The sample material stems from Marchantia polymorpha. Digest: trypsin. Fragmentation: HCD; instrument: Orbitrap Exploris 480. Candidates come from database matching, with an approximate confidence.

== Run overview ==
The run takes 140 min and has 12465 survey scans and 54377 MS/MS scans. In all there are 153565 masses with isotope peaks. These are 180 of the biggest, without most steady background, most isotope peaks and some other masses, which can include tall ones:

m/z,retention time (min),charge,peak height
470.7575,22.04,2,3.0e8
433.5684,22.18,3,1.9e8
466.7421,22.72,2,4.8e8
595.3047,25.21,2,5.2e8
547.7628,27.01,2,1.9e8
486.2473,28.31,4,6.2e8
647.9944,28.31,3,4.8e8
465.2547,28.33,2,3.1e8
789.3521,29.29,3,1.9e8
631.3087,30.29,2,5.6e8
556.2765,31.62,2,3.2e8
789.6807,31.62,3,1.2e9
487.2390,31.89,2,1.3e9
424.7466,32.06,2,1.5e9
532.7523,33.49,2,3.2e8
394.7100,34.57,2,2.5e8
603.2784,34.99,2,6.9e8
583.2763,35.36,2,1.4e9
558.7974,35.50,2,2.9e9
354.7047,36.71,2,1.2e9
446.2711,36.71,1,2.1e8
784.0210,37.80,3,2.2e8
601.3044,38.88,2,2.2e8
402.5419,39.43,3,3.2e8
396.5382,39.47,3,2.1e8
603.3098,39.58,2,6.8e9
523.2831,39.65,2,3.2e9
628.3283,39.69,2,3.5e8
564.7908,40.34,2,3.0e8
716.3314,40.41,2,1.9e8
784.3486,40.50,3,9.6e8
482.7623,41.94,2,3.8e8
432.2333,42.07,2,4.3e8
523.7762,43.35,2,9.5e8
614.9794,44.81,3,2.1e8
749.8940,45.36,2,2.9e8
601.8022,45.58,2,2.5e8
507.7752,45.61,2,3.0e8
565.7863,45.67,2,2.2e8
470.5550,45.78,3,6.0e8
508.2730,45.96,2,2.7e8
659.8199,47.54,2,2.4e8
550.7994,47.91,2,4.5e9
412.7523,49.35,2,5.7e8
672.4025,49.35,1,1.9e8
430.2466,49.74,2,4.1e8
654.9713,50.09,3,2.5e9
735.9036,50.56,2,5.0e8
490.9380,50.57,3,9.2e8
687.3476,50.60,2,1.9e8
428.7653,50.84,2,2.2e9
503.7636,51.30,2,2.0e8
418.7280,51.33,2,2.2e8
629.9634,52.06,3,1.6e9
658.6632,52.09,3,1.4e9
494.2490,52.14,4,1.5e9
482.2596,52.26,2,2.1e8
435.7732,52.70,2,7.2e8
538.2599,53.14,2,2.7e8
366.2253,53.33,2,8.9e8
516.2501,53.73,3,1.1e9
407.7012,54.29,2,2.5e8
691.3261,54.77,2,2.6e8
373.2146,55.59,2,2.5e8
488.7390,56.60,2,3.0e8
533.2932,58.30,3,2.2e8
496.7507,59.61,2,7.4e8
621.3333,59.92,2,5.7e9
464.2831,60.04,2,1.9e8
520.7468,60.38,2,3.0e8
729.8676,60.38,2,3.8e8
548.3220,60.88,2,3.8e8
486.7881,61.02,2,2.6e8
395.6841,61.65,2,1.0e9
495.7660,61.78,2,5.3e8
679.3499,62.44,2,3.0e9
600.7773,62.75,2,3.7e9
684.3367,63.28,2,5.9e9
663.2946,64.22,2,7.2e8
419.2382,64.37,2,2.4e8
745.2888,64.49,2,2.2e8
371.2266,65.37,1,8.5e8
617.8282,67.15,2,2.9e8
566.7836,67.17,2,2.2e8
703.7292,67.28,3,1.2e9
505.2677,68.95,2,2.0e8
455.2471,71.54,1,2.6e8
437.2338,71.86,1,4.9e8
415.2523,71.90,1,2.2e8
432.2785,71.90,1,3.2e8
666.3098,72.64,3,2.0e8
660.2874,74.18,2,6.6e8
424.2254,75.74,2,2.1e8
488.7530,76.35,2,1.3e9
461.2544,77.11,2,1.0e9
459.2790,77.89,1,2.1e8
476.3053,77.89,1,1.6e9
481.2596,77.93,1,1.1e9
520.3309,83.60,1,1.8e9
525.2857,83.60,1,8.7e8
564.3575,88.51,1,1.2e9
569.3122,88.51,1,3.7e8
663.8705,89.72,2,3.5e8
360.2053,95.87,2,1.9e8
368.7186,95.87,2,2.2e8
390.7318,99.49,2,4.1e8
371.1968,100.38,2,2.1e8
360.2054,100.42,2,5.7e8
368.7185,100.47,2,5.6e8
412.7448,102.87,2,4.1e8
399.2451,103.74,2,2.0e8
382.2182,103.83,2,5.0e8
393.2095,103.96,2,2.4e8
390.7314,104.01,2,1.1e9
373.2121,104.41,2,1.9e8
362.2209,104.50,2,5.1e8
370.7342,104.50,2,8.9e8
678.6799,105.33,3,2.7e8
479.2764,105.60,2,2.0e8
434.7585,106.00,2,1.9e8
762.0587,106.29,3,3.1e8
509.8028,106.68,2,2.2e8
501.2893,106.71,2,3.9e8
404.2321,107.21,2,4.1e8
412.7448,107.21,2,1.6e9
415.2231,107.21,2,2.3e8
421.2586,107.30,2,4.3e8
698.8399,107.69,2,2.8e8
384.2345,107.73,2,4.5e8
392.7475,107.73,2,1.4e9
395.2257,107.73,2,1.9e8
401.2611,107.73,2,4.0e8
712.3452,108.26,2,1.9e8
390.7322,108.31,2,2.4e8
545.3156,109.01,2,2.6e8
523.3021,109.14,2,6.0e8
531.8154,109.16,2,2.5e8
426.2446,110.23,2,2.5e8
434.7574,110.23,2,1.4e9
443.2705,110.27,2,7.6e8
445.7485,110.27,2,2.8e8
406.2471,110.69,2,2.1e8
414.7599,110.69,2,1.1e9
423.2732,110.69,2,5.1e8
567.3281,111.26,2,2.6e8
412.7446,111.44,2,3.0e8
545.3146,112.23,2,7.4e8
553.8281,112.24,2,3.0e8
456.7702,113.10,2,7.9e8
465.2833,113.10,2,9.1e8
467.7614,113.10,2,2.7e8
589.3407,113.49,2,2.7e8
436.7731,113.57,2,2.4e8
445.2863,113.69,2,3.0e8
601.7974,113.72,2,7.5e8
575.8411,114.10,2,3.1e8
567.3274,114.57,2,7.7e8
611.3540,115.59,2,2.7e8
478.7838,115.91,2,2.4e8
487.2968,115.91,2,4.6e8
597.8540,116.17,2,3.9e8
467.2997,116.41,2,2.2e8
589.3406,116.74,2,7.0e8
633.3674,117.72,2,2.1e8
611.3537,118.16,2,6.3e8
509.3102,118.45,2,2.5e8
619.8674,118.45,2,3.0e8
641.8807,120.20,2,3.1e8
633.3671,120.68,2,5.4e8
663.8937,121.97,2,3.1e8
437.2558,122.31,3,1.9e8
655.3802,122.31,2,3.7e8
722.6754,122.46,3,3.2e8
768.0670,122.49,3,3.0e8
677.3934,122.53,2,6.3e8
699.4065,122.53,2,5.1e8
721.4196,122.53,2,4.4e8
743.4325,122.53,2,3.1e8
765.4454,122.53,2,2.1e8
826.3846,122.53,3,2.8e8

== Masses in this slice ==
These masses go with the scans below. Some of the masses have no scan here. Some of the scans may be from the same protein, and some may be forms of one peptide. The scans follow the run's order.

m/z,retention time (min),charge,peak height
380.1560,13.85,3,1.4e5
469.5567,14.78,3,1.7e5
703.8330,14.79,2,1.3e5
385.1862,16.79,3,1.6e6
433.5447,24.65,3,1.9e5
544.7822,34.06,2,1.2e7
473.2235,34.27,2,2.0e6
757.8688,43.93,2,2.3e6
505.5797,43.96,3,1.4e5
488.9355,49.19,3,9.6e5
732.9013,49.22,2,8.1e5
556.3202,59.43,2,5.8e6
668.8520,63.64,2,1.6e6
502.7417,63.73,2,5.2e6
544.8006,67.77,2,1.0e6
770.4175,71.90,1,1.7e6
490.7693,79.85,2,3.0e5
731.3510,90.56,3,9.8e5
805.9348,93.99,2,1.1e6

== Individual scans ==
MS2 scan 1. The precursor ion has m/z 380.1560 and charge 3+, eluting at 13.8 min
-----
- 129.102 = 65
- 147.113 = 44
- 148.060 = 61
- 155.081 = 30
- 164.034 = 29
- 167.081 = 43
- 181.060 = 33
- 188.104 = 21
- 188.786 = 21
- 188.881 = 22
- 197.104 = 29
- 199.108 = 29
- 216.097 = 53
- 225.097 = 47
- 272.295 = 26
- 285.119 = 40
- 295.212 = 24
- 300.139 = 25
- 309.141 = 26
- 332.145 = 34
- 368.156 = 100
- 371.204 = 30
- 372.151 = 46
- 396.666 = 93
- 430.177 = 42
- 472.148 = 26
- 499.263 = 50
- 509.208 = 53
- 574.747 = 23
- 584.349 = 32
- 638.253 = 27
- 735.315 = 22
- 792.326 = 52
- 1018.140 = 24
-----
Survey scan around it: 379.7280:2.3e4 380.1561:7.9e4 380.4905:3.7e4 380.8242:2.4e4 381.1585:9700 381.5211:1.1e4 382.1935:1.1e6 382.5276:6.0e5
Leading candidate: SQMGPEHSHE (0.99)
Identified fragments: 148.060 (y1), 285.119 (y2), 372.151 (y3), 509.208 (y4), 638.253 (y5), 368.156 (y6^2), 792.326 (y7), 396.666 (y7^2), 216.097 (b2), 188.104 (a2), 155.081 (GP internal), 197.104 (HS-CO internal), 225.097 (HS internal)

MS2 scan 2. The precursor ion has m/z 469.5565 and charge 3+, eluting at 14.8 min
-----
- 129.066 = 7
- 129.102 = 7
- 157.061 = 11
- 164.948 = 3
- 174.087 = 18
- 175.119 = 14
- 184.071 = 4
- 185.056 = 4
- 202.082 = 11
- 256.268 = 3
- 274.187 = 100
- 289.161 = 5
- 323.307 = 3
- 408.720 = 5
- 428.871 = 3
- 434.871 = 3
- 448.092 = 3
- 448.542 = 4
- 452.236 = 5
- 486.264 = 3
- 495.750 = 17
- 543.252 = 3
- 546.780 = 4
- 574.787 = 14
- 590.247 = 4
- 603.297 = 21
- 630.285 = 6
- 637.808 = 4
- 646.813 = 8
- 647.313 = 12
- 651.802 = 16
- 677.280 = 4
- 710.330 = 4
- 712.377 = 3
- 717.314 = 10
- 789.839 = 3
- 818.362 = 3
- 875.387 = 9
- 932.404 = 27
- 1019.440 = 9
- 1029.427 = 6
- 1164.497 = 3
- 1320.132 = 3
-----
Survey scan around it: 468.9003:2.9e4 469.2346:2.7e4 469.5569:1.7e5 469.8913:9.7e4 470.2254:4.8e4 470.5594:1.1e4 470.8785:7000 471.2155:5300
Leading candidate: NSGGTSSSSRPDVR (0.99)
Identified fragments: 175.119 (y1), 274.187 (y2), 486.264 (y4), 408.720 (y7^2), 452.236 (y8^2), 495.750 (y9^2), 574.787 (y11^2), 603.297 (y12^2), 646.813 (y13^2), 202.082 (b2), 712.377 (y6-NH3), 637.808 (y13-H2O^2), 184.071 (b2-H2O), 185.056 (b2-NH3), 174.087 (a2), 647.313 (y13^2 iso1)

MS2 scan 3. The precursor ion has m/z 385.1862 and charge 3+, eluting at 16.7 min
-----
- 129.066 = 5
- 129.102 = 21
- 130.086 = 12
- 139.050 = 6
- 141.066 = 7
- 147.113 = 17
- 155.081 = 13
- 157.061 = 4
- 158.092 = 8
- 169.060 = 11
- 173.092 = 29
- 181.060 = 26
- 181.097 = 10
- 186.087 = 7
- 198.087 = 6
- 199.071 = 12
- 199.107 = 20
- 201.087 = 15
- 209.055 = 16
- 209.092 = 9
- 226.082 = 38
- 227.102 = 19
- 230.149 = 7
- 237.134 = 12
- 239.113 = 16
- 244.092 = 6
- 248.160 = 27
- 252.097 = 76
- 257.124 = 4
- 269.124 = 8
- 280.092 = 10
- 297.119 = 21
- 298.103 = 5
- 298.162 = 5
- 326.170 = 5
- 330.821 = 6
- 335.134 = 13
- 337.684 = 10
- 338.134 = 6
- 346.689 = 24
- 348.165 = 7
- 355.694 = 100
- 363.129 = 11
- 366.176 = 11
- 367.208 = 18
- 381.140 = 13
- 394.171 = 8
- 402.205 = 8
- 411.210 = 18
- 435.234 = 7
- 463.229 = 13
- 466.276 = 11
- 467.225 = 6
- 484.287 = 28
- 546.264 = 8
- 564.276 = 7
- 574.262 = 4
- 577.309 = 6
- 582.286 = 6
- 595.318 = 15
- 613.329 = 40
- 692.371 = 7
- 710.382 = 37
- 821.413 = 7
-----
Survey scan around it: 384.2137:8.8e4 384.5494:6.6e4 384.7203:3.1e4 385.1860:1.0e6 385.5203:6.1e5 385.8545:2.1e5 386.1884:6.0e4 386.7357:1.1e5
Leading candidate: ENAEPEVHTK (0.99)
Identified fragments: 147.113 (y1), 248.160 (y2), 484.287 (y4), 613.329 (y5), 710.382 (y6), 355.694 (y6^2), 244.092 (b2), 129.102 (y1-H2O), 130.086 (y1-NH3), 230.149 (y2-H2O), 367.208 (y3-H2O), 466.276 (y4-H2O), 595.318 (y5-H2O), 298.162 (y5-H2O^2), 692.371 (y6-H2O), 346.689 (y6-H2O^2), 821.413 (y7-H2O), 411.210 (y7-H2O^2), 226.082 (b2-H2O), 297.119 (b3-H2O), 298.103 (b3-NH3), 158.092 (NA-CO internal), 173.092 (AE-CO internal), 186.087 (NA internal), 199.107 (EP-CO internal), 201.087 (AE internal), 209.092 (EP-H2O internal), 227.102 (EP internal), 237.134 (VH internal), 239.113 (HT internal), 326.170 (PEV internal), 348.165 (EVH-H2O internal), 366.176 (EVH internal), 463.229 (PEVH internal), 467.225 (EVHT internal), 564.276 (PEVHT internal)

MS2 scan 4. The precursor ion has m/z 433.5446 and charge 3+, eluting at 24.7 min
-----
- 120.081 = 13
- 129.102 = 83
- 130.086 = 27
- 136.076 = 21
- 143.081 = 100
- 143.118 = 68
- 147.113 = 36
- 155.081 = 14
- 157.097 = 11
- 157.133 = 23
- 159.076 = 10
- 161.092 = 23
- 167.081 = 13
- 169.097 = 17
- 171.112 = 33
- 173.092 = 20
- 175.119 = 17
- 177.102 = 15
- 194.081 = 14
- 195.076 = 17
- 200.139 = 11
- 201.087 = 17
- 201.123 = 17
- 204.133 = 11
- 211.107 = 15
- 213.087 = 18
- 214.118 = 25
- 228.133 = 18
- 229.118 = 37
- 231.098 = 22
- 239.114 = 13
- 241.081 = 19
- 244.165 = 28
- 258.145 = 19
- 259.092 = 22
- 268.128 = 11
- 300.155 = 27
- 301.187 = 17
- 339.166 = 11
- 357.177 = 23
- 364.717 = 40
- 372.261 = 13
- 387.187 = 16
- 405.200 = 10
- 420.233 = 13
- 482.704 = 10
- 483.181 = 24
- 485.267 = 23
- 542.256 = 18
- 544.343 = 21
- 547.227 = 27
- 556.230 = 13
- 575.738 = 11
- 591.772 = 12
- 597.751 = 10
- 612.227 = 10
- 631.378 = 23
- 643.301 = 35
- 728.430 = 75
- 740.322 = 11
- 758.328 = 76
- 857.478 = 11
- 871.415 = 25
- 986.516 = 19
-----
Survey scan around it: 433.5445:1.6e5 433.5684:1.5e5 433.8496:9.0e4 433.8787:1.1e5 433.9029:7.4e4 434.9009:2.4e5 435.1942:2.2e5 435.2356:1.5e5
Leading candidate: VQEAIDTHEEK (0.99)
Identified fragments: 147.113 (y1), 405.200 (y3), 542.256 (y4), 643.301 (y5), 758.328 (y6), 871.415 (y7), 228.133 (b2), 357.177 (b3), 129.102 (y1-H2O), 130.086 (y1-NH3), 258.145 (y2-H2O), 387.187 (y3-H2O), 740.322 (y6-H2O), 591.772 (y10-NH3^2), 211.107 (b2-NH3), 339.166 (b3-H2O), 200.139 (a2), 300.155 (AID internal), 483.181 (DTHE internal)

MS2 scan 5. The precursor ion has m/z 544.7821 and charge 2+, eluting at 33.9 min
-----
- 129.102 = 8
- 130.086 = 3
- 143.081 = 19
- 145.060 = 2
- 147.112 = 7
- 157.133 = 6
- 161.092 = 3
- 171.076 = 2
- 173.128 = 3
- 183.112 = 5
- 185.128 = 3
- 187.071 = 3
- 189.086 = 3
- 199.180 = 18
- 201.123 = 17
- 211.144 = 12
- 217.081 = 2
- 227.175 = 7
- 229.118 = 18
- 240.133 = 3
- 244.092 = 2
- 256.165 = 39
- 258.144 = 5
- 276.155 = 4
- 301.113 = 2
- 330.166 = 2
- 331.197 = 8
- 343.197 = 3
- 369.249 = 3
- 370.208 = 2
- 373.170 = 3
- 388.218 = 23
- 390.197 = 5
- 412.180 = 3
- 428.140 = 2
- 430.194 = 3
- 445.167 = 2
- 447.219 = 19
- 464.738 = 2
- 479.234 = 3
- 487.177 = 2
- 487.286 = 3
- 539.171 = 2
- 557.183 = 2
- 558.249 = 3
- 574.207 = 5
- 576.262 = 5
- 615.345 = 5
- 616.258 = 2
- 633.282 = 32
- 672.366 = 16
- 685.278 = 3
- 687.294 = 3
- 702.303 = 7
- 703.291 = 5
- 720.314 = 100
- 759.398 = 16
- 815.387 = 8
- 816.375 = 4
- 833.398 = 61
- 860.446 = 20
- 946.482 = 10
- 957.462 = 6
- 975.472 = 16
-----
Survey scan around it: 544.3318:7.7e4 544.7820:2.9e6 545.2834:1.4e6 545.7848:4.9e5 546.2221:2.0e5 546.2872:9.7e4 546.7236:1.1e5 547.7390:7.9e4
Leading candidate: IDTSGAGVGPSK (0.99)
Identified fragments: 147.112 (y1), 331.197 (y3), 388.218 (y4), 487.286 (y5), 615.345 (y7), 672.366 (y8), 759.398 (y9), 860.446 (y10), 975.472 (y11), 229.118 (b2), 330.166 (b3), 129.102 (y1-H2O), 130.086 (y1-NH3), 370.208 (y4-H2O), 957.462 (y11-H2O), 479.234 (y11-H2O^2), 201.123 (a2)

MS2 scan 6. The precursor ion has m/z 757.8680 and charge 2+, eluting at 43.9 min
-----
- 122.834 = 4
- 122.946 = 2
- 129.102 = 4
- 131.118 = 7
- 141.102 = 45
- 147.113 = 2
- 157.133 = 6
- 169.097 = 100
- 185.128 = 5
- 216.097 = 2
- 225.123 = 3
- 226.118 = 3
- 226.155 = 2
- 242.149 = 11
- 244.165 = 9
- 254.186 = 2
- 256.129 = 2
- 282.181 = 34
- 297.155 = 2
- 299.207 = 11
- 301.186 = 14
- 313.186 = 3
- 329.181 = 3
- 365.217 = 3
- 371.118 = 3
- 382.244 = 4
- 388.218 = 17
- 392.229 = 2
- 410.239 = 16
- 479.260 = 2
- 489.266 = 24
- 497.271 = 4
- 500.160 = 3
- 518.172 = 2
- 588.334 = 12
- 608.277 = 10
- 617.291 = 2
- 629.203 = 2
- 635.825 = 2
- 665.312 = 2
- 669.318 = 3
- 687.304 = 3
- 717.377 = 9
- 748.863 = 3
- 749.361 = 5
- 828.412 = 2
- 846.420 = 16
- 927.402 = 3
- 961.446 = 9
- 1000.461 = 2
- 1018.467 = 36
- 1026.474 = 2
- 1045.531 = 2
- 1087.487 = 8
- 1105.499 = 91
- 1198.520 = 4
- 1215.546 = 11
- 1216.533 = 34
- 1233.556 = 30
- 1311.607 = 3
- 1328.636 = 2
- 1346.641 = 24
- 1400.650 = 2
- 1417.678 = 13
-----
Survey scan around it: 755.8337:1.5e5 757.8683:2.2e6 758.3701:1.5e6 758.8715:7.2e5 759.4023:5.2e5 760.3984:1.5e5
Leading candidate: PALQSGDEEVTSGPK (0.99)
Identified fragments: 147.113 (y1), 244.165 (y2), 301.186 (y3), 388.218 (y4), 489.266 (y5), 588.334 (y6), 717.377 (y7), 846.420 (y8), 961.446 (y9), 1018.467 (y10), 1105.499 (y11), 1233.556 (y12), 1346.641 (y13), 1417.678 (y14), 169.097 (b2), 282.181 (b3), 410.239 (b4), 497.271 (b5), 669.318 (b7), 927.402 (b9), 1026.474 (b10), 129.102 (y1-H2O), 226.155 (y2-H2O), 828.412 (y8-H2O), 1000.461 (y10-H2O), 1087.487 (y11-H2O), 1215.546 (y12-H2O), 1216.533 (y12-NH3), 608.277 (y12-H2O^2), 1328.636 (y13-H2O), 665.312 (y13-NH3^2), 1400.650 (y14-NH3), 392.229 (b4-H2O), 479.260 (b5-H2O), 141.102 (a2), 254.186 (a3), 382.244 (a4), 748.863 (precursor-H2O^2), 749.361 (precursor-NH3^2), 157.133 (AL-CO internal), 185.128 (AL internal), 216.097 (QS internal), 242.149 (LQ internal), 313.186 (ALQ internal), 329.181 (LQS internal)

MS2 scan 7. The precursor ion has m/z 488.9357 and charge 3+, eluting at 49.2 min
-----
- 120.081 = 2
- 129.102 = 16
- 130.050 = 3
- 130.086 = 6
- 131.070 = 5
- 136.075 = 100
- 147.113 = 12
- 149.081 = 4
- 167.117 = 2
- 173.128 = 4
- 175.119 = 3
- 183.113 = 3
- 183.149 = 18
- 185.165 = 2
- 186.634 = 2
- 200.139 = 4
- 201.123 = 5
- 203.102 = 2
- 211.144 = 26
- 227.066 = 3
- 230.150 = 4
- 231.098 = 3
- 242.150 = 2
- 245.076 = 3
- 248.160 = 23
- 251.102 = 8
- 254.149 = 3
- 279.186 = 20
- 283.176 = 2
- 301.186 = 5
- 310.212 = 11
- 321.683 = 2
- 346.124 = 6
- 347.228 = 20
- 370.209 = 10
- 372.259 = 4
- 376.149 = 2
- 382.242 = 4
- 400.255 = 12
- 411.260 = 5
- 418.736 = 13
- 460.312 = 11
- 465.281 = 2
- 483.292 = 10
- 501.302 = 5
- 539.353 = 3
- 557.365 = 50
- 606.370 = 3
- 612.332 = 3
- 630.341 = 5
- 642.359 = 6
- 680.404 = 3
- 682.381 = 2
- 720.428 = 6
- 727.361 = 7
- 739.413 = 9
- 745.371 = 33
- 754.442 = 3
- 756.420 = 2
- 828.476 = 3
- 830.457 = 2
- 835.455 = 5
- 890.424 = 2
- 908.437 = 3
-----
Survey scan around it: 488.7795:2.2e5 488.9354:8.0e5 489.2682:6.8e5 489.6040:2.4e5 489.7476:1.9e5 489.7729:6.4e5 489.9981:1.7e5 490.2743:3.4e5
Leading candidate: KATVTEDYPLVTK (0.99)
Identified fragments: 147.113 (y1), 248.160 (y2), 347.228 (y3), 460.312 (y4), 557.365 (y5), 279.186 (y5^2), 720.428 (y6), 835.455 (y7), 200.139 (b2), 301.186 (b3), 400.255 (b4), 501.302 (b5), 630.341 (b6), 745.371 (b7), 908.437 (b8), 129.102 (y1-H2O), 130.086 (y1-NH3), 230.150 (y2-H2O), 539.353 (y5-H2O), 183.113 (b2-NH3), 283.176 (b3-H2O), 382.242 (b4-H2O), 483.292 (b5-H2O), 242.150 (b5-H2O^2), 612.332 (b6-H2O), 727.361 (b7-H2O), 890.424 (b8-H2O), 372.259 (a4), 173.128 (TV-CO internal), 183.149 (PL-CO internal), 201.123 (TV internal), 203.102 (TE-CO internal), 211.144 (PL internal), 227.066 (ED-H2O internal), 231.098 (TE internal), 245.076 (ED internal), 310.212 (PLV internal), 346.124 (TED internal), 376.149 (DYP internal), 411.260 (PLVT internal), 136.075 (immonium Y)

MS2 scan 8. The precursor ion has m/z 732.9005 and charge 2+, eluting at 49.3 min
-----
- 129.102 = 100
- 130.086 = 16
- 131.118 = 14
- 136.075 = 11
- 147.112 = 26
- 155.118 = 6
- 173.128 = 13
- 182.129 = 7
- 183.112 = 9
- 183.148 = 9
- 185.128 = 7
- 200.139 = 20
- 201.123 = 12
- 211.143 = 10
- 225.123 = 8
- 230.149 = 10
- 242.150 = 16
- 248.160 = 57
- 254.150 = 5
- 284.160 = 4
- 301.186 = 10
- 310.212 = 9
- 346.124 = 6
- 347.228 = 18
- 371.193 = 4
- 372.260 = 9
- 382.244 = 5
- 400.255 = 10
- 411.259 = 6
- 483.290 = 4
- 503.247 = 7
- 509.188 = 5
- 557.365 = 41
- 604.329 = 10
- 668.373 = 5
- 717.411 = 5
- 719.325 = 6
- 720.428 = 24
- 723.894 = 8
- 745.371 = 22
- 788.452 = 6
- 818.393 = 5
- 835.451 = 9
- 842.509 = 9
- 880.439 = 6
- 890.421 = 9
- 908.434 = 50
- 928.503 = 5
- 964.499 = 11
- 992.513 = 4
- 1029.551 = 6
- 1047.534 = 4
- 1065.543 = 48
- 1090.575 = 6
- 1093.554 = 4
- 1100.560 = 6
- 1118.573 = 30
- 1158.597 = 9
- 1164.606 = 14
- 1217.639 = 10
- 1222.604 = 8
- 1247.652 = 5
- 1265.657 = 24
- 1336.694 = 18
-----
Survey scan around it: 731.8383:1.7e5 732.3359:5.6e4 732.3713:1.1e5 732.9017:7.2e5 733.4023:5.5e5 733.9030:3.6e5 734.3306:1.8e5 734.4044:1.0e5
The same neutral mass as scan 7, at another charge and at about the same time. Recurring here: that scan's b7, b8, y1, y2, y3, y5, y6 and y7.
Leading candidate: KATVTEDYPLVTK (0.99)
Identified fragments: 147.112 (y1), 248.160 (y2), 347.228 (y3), 557.365 (y5), 720.428 (y6), 835.451 (y7), 964.499 (y8), 1065.543 (y9), 1164.606 (y10), 1265.657 (y11), 1336.694 (y12), 200.139 (b2), 301.186 (b3), 400.255 (b4), 745.371 (b7), 908.434 (b8), 503.247 (b9^2), 1118.573 (b10), 1217.639 (b11), 129.102 (y1-H2O), 130.086 (y1-NH3), 230.149 (y2-H2O), 1047.534 (y9-H2O), 1247.652 (y11-H2O), 182.129 (b2-H2O), 183.112 (b2-NH3), 284.160 (b3-NH3), 382.244 (b4-H2O), 483.290 (b5-H2O), 890.421 (b8-H2O), 1100.560 (b10-H2O), 372.260 (a4), 880.439 (a8), 1090.575 (a10), 723.894 (precursor-H2O^2), 173.128 (TV-CO internal), 183.148 (PL-CO internal), 201.123 (TV internal), 211.143 (PL internal), 310.212 (PLV internal), 346.124 (TED internal), 411.259 (PLVT internal), 509.188 (TEDY internal), 136.075 (immonium Y)

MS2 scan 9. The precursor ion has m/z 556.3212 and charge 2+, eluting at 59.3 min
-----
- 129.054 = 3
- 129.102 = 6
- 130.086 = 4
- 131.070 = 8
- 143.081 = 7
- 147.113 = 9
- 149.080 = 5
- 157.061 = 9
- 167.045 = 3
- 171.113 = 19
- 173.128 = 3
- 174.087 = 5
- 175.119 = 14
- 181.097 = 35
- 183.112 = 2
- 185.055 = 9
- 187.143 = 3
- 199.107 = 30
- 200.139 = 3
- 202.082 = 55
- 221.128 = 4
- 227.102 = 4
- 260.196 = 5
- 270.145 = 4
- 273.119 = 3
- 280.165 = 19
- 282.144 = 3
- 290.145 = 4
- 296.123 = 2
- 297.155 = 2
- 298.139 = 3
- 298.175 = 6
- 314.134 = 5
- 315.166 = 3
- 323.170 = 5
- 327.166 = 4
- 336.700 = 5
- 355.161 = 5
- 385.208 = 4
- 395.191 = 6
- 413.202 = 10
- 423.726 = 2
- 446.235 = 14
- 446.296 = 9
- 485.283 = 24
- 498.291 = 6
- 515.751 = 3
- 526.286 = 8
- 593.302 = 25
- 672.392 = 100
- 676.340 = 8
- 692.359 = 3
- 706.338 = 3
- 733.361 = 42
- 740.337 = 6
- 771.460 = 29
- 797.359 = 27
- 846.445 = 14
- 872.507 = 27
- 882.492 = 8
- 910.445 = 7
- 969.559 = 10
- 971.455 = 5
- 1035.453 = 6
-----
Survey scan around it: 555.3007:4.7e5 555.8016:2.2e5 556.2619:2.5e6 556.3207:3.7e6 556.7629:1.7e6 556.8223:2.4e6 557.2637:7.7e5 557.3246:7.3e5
Leading candidate: AAPTVPESVLK (0.99)
Identified fragments: 147.113 (y1), 260.196 (y2), 446.296 (y4), 672.392 (y6), 336.700 (y6^2), 771.460 (y7), 872.507 (y8), 969.559 (y9), 485.283 (y9^2), 143.081 (b2), 129.102 (y1-H2O), 130.086 (y1-NH3), 323.170 (b4-H2O), 270.145 (APT internal), 280.165 (PTV-H2O internal), 296.123 (PES-H2O internal), 298.175 (PTV internal), 314.134 (PES internal), 413.202 (VPES internal), 526.286 (PESVL internal)

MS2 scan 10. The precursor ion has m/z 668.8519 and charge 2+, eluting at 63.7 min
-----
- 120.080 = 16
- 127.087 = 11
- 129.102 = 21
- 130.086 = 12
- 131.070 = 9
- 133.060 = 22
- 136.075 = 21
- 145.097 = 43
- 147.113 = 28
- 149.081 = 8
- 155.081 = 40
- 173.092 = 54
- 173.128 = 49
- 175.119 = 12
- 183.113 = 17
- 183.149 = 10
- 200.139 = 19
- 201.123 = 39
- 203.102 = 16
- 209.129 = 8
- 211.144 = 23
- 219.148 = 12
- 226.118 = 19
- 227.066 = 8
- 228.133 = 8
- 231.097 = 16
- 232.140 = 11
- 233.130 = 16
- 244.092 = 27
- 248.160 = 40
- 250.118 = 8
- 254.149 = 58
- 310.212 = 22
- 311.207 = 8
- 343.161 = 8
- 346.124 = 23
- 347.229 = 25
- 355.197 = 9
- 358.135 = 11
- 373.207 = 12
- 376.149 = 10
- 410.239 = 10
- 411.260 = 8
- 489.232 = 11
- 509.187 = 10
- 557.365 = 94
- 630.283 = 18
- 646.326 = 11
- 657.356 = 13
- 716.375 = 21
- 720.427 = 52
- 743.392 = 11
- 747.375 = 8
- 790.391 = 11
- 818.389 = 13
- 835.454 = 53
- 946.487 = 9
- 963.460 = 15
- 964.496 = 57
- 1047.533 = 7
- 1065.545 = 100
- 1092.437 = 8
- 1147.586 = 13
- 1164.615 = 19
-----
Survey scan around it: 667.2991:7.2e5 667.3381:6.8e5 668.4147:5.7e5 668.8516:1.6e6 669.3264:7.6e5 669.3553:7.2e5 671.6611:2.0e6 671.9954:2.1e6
Against scan 7, the neutral mass is about 128.10 Da lighter. Shared peaks include that scan's y1, y2, y3, y5, y6 and y7. Shifted by that mass: scan 7's b3 to 173.092 (b2 here), b5 to 373.207 (b4 here).
Leading candidate: ATVTEDYPLVTK (0.99)
Identified fragments: 147.113 (y1), 248.160 (y2), 347.229 (y3), 557.365 (y5), 720.427 (y6), 835.454 (y7), 964.496 (y8), 1065.545 (y9), 1164.615 (y10), 173.092 (b2), 373.207 (b4), 129.102 (y1-H2O), 130.086 (y1-NH3), 946.487 (y8-H2O), 1047.533 (y9-H2O), 1147.586 (y10-NH3), 155.081 (b2-H2O), 254.149 (b3-H2O), 355.197 (b4-H2O), 145.097 (a2), 173.128 (TV-CO internal), 183.113 (TV-H2O internal), 183.149 (PL-CO internal), 201.123 (TV internal), 203.102 (TE-CO internal), 211.144 (PL internal), 231.097 (TE internal), 310.212 (PLV internal), 346.124 (TED internal), 376.149 (DYP internal), 411.260 (PLVT internal), 489.232 (DYPL internal), 509.187 (TEDY internal), 136.075 (immonium Y)

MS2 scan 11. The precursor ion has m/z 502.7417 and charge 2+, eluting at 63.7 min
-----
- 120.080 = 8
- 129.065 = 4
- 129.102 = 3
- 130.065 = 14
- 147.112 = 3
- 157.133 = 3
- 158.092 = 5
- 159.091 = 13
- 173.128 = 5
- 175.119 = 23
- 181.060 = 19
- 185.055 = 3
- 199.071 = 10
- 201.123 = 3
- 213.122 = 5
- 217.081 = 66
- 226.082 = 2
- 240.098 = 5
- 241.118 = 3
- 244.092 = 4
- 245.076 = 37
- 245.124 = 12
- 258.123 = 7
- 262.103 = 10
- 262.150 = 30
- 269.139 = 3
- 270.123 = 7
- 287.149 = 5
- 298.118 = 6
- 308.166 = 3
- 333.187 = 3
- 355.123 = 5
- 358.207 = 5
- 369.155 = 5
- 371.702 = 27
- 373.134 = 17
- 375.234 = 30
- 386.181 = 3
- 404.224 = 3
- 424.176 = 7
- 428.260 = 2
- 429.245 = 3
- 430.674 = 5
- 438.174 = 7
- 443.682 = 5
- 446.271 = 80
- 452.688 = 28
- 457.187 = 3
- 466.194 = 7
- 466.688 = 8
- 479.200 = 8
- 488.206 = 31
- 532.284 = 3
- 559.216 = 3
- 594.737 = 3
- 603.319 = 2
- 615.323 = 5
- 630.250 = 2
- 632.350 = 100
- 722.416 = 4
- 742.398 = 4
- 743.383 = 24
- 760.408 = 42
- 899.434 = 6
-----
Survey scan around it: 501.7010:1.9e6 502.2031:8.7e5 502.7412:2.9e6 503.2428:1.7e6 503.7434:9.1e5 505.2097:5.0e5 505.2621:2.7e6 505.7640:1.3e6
Leading candidate: DEQWALSR (0.99)
Identified fragments: 175.119 (y1), 262.150 (y2), 375.234 (y3), 446.271 (y4), 632.350 (y5), 760.408 (y6), 245.076 (b2), 373.134 (b3), 559.216 (b4), 630.250 (b5), 158.092 (y1-NH3), 245.124 (y2-NH3), 358.207 (y3-NH3), 428.260 (y4-H2O), 429.245 (y4-NH3), 615.323 (y5-NH3), 308.166 (y5-NH3^2), 742.398 (y6-H2O), 743.383 (y6-NH3), 371.702 (y6-H2O^2), 355.123 (b3-H2O), 217.081 (a2), 173.128 (LS-CO internal), 201.123 (LS internal), 258.123 (WA internal), 386.181 (QWA internal), 159.091 (immonium W)

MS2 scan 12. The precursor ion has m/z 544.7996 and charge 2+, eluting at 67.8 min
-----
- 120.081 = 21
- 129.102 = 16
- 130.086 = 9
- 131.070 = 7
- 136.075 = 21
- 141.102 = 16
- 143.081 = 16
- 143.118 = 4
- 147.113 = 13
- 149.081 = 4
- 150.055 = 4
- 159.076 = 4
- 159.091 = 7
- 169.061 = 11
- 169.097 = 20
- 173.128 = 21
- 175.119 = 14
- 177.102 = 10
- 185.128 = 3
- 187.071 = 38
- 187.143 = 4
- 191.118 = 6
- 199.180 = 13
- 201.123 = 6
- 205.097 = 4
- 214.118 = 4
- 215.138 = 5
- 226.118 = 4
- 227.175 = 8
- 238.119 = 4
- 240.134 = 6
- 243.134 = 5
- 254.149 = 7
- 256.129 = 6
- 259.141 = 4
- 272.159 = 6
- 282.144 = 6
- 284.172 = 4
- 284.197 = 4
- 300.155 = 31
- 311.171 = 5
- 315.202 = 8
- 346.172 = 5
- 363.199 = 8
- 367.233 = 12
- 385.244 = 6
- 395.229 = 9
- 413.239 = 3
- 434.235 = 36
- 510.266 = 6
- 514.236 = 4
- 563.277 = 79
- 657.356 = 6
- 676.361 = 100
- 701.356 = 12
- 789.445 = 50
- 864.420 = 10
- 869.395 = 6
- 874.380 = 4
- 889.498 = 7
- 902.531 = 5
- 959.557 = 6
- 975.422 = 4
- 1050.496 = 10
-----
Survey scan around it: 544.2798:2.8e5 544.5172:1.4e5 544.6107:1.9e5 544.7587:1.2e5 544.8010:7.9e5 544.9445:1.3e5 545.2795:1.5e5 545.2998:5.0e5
Leading candidate: EGLLLEASTR (0.99)
Identified fragments: 175.119 (y1), 363.199 (y3), 434.235 (y4), 563.277 (y5), 282.144 (y5^2), 676.361 (y6), 789.445 (y7), 395.229 (y7^2), 902.531 (y8), 959.557 (y9), 187.071 (b2), 300.155 (b3), 413.239 (b4), 259.141 (y2-NH3), 346.172 (y3-NH3), 169.061 (b2-H2O), 159.076 (a2), 272.159 (a3), 385.244 (a4), 199.180 (LL-CO internal), 215.138 (LE-CO internal), 227.175 (LL internal), 243.134 (LE internal), 284.197 (GLL internal)

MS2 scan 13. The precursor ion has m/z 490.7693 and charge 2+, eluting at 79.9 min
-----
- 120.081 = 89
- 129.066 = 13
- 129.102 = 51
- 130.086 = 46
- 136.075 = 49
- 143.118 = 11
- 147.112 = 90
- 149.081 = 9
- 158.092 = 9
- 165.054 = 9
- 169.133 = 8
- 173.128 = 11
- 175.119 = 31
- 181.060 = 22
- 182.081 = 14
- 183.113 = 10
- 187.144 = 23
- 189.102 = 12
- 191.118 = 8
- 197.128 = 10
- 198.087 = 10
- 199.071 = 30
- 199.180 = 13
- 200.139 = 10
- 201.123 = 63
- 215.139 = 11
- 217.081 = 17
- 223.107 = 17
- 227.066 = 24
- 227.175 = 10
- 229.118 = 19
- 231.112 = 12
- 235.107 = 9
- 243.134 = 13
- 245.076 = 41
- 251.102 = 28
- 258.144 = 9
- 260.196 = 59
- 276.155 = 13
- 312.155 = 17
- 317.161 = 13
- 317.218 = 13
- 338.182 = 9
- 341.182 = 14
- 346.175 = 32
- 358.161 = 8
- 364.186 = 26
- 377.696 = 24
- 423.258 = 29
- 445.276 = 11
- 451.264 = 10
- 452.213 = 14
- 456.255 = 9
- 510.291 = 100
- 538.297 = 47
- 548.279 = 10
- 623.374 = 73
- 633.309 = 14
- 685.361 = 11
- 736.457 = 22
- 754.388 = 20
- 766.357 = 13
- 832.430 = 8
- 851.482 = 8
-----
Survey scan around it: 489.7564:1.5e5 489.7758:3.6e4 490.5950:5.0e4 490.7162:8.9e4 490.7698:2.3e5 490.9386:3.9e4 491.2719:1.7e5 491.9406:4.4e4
Leading candidate: EDIISYIK (0.99)
Identified fragments: 147.112 (y1), 260.196 (y2), 423.258 (y3), 510.291 (y4), 623.374 (y5), 736.457 (y6), 851.482 (y7), 245.076 (b2), 358.161 (b3), 129.102 (y1-H2O), 130.086 (y1-NH3), 227.066 (b2-H2O), 217.081 (a2), 346.175 (ISY-H2O internal), 364.186 (ISY internal), 136.075 (immonium Y)

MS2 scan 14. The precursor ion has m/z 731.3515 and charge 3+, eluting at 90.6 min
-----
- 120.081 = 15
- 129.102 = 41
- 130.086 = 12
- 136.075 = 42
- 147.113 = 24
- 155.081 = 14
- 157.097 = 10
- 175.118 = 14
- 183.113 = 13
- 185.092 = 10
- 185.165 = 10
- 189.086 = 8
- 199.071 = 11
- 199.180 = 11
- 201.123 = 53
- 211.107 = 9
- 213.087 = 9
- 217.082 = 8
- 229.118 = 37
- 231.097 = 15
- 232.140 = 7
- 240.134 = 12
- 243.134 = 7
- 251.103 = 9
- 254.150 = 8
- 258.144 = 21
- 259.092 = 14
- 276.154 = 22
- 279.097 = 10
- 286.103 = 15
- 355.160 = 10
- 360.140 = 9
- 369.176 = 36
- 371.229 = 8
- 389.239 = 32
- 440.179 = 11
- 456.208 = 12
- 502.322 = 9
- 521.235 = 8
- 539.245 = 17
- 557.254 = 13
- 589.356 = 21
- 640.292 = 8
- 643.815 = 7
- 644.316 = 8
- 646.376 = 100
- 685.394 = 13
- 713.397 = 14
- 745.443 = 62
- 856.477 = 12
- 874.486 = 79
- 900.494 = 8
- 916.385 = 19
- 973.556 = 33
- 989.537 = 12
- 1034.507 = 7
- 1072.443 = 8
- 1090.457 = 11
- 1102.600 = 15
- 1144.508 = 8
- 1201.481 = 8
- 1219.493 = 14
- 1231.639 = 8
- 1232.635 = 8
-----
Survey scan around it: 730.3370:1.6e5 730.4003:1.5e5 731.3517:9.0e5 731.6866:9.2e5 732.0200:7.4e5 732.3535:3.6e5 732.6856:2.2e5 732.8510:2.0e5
Leading candidate: ESSPGVDSTTEEVEVGSILEK (0.99)
Identified fragments: 147.113 (y1), 276.154 (y2), 389.239 (y3), 502.322 (y4), 589.356 (y5), 646.376 (y6), 745.443 (y7), 874.486 (y8), 973.556 (y9), 1102.600 (y10), 1231.639 (y11), 217.082 (b2), 557.254 (b6), 1090.457 (b11), 1219.493 (b12), 129.102 (y1-H2O), 130.086 (y1-NH3), 258.144 (y2-H2O), 371.229 (y3-H2O), 856.477 (y8-H2O), 199.071 (b2-H2O), 286.103 (b3-H2O), 440.179 (b5-H2O), 539.245 (b6-H2O), 1072.443 (b11-H2O), 1201.481 (b12-H2O), 189.086 (a2), 155.081 (PG internal), 157.097 (GV internal), 183.113 (SI-H2O internal), 185.092 (SP internal), 201.123 (SI internal), 211.107 (EV-H2O internal), 213.087 (TE-H2O internal), 229.118 (EV internal), 231.097 (TE internal), 243.134 (LE internal), 254.150 (PGV internal), 259.092 (EE internal), 360.140 (TEE internal), 369.176 (PGVD internal), 456.208 (PGVDS internal), 1232.635 (y11 iso1)

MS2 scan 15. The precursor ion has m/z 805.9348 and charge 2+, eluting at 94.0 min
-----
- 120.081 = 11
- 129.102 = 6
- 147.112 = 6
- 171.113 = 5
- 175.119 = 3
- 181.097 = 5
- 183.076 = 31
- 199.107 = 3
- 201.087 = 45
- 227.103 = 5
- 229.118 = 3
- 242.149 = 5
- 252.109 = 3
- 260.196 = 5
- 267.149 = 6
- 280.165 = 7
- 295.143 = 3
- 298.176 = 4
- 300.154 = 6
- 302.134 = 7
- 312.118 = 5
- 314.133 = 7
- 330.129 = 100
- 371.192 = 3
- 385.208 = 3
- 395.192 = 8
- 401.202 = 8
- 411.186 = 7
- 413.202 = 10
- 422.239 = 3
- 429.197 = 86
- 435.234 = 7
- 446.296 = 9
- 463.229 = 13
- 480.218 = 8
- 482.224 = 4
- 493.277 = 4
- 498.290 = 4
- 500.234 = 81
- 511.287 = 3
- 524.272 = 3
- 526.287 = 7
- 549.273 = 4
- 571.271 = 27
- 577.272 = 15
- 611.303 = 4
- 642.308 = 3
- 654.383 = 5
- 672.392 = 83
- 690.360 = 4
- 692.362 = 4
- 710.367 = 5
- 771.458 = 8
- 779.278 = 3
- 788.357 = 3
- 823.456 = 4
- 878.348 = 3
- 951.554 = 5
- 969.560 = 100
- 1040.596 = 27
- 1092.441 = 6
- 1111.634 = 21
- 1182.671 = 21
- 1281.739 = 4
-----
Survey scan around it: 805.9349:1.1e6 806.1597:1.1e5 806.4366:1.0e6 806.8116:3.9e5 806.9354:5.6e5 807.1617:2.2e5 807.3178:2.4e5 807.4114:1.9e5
Relative to scan 9, this peptide measures about 499.23 Da heavier. Recurring here: scan 9's y1, y2, y4, y6, y7 and y9. Moved by the same mass: that scan's b2 to 642.308 (b7 here).
Leading candidate: [Acetyl]-SAEVAAAPTVPESVLK (0.99)
Identified fragments: 147.112 (y1), 260.196 (y2), 446.296 (y4), 672.392 (y6), 771.458 (y7), 969.560 (y9), 1040.596 (y10), 1111.634 (y11), 1182.671 (y12), 1281.739 (y13), 201.087 (b2), 330.129 (b3), 429.197 (b4), 500.234 (b5), 571.271 (b6), 642.308 (b7), 129.102 (y1-H2O), 654.383 (y6-H2O), 951.554 (y9-H2O), 183.076 (b2-H2O), 312.118 (b3-H2O), 411.186 (b4-H2O), 482.224 (b5-H2O), 302.134 (a3), 401.202 (a4), 171.113 (VA internal), 181.097 (PT-H2O internal), 199.107 (PT internal), 227.103 (PE internal), 229.118 (EV internal), 242.149 (VAA internal), 280.165 (PTV-H2O internal), 298.176 (PTV internal), 300.154 (AEV internal), 314.133 (PES internal), 371.192 (AEVA internal), 413.202 (VPES internal), 524.272 (PTVPE internal), 526.287 (PESVL internal), 611.303 (PTVPES internal)

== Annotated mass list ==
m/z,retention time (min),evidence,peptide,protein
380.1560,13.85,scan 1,SQMGPEHSHE,SMP-LTD domain-containing protein (A0AAF6AN09)
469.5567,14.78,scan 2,NSGGTSSSSRPDVR,SMP-LTD domain-containing protein (A0AAF6AN09)
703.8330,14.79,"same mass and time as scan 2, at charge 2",NSGGTSSSSRPDVR,SMP-LTD domain-containing protein (A0AAF6AN09)
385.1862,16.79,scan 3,ENAEPEVHTK,Uncharacterized protein (A0A176VQ56)
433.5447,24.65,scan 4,VQEAIDTHEEK,Uncharacterized protein (A0A176VQ56)
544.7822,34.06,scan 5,IDTSGAGVGPSK,SMP-LTD domain-containing protein (A0AAF6AN09)
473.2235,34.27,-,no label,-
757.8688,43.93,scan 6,PALQSGDEEVTSGPK,Uncharacterized protein (A0A176VQ56)
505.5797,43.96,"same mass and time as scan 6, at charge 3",PALQSGDEEVTSGPK,Uncharacterized protein (A0A176VQ56)
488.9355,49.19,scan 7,KATVTEDYPLVTK,Uncharacterized protein (A0A176VQ56)
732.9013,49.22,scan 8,KATVTEDYPLVTK,Uncharacterized protein (A0A176VQ56)
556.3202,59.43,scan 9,AAPTVPESVLK,Ribosomal protein L30 ferredoxin-like fold domain-containing protein (A0A176W789)
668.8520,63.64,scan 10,ATVTEDYPLVTK,Uncharacterized protein (A0A176VQ56)
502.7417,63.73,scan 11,DEQWALSR,Ribosomal protein L30 ferredoxin-like fold domain-containing protein (A0A176W789)
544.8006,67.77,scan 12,EGLLLEASTR,SMP-LTD domain-containing protein (A0AAF6AN09)
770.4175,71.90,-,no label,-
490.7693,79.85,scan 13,EDIISYIK,Uncharacterized protein (A0A176VQ56)
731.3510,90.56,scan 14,ESSPGVDSTTEEVEVGSILEK,Uncharacterized protein (A0A176VQ56)
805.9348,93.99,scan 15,[Acetyl]-SAEVAAAPTVPESVLK,Ribosomal protein L30 ferredoxin-like fold domain-containing protein (A0A176W789)

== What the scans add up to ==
- Scans 1, 2, 5 and 12: 4 peptides of SMP-LTD domain-containing protein (Mp_1g08670, A0AAF6AN09). These scans cover residues 569-582, 748-759, 811-820 and 903-912 of its 912 residues.
- Scans 3, 4, 6, 7, 8, 10, 13 and 14: 7 peptides of Uncharacterized protein (AXG93_2381s1380, A0A176VQ56). These scans cover residues 3993-4024, 4043-4067, 4211-4218 and 4224-4236 of its 4266 residues.
- Scans 9, 11 and 15: 3 peptides of Ribosomal protein L30 ferredoxin-like fold domain-containing protein (AXG93_4492s1460, A0A176W789). These scans cover residues 2-17 and 22-29 of its 245 residues.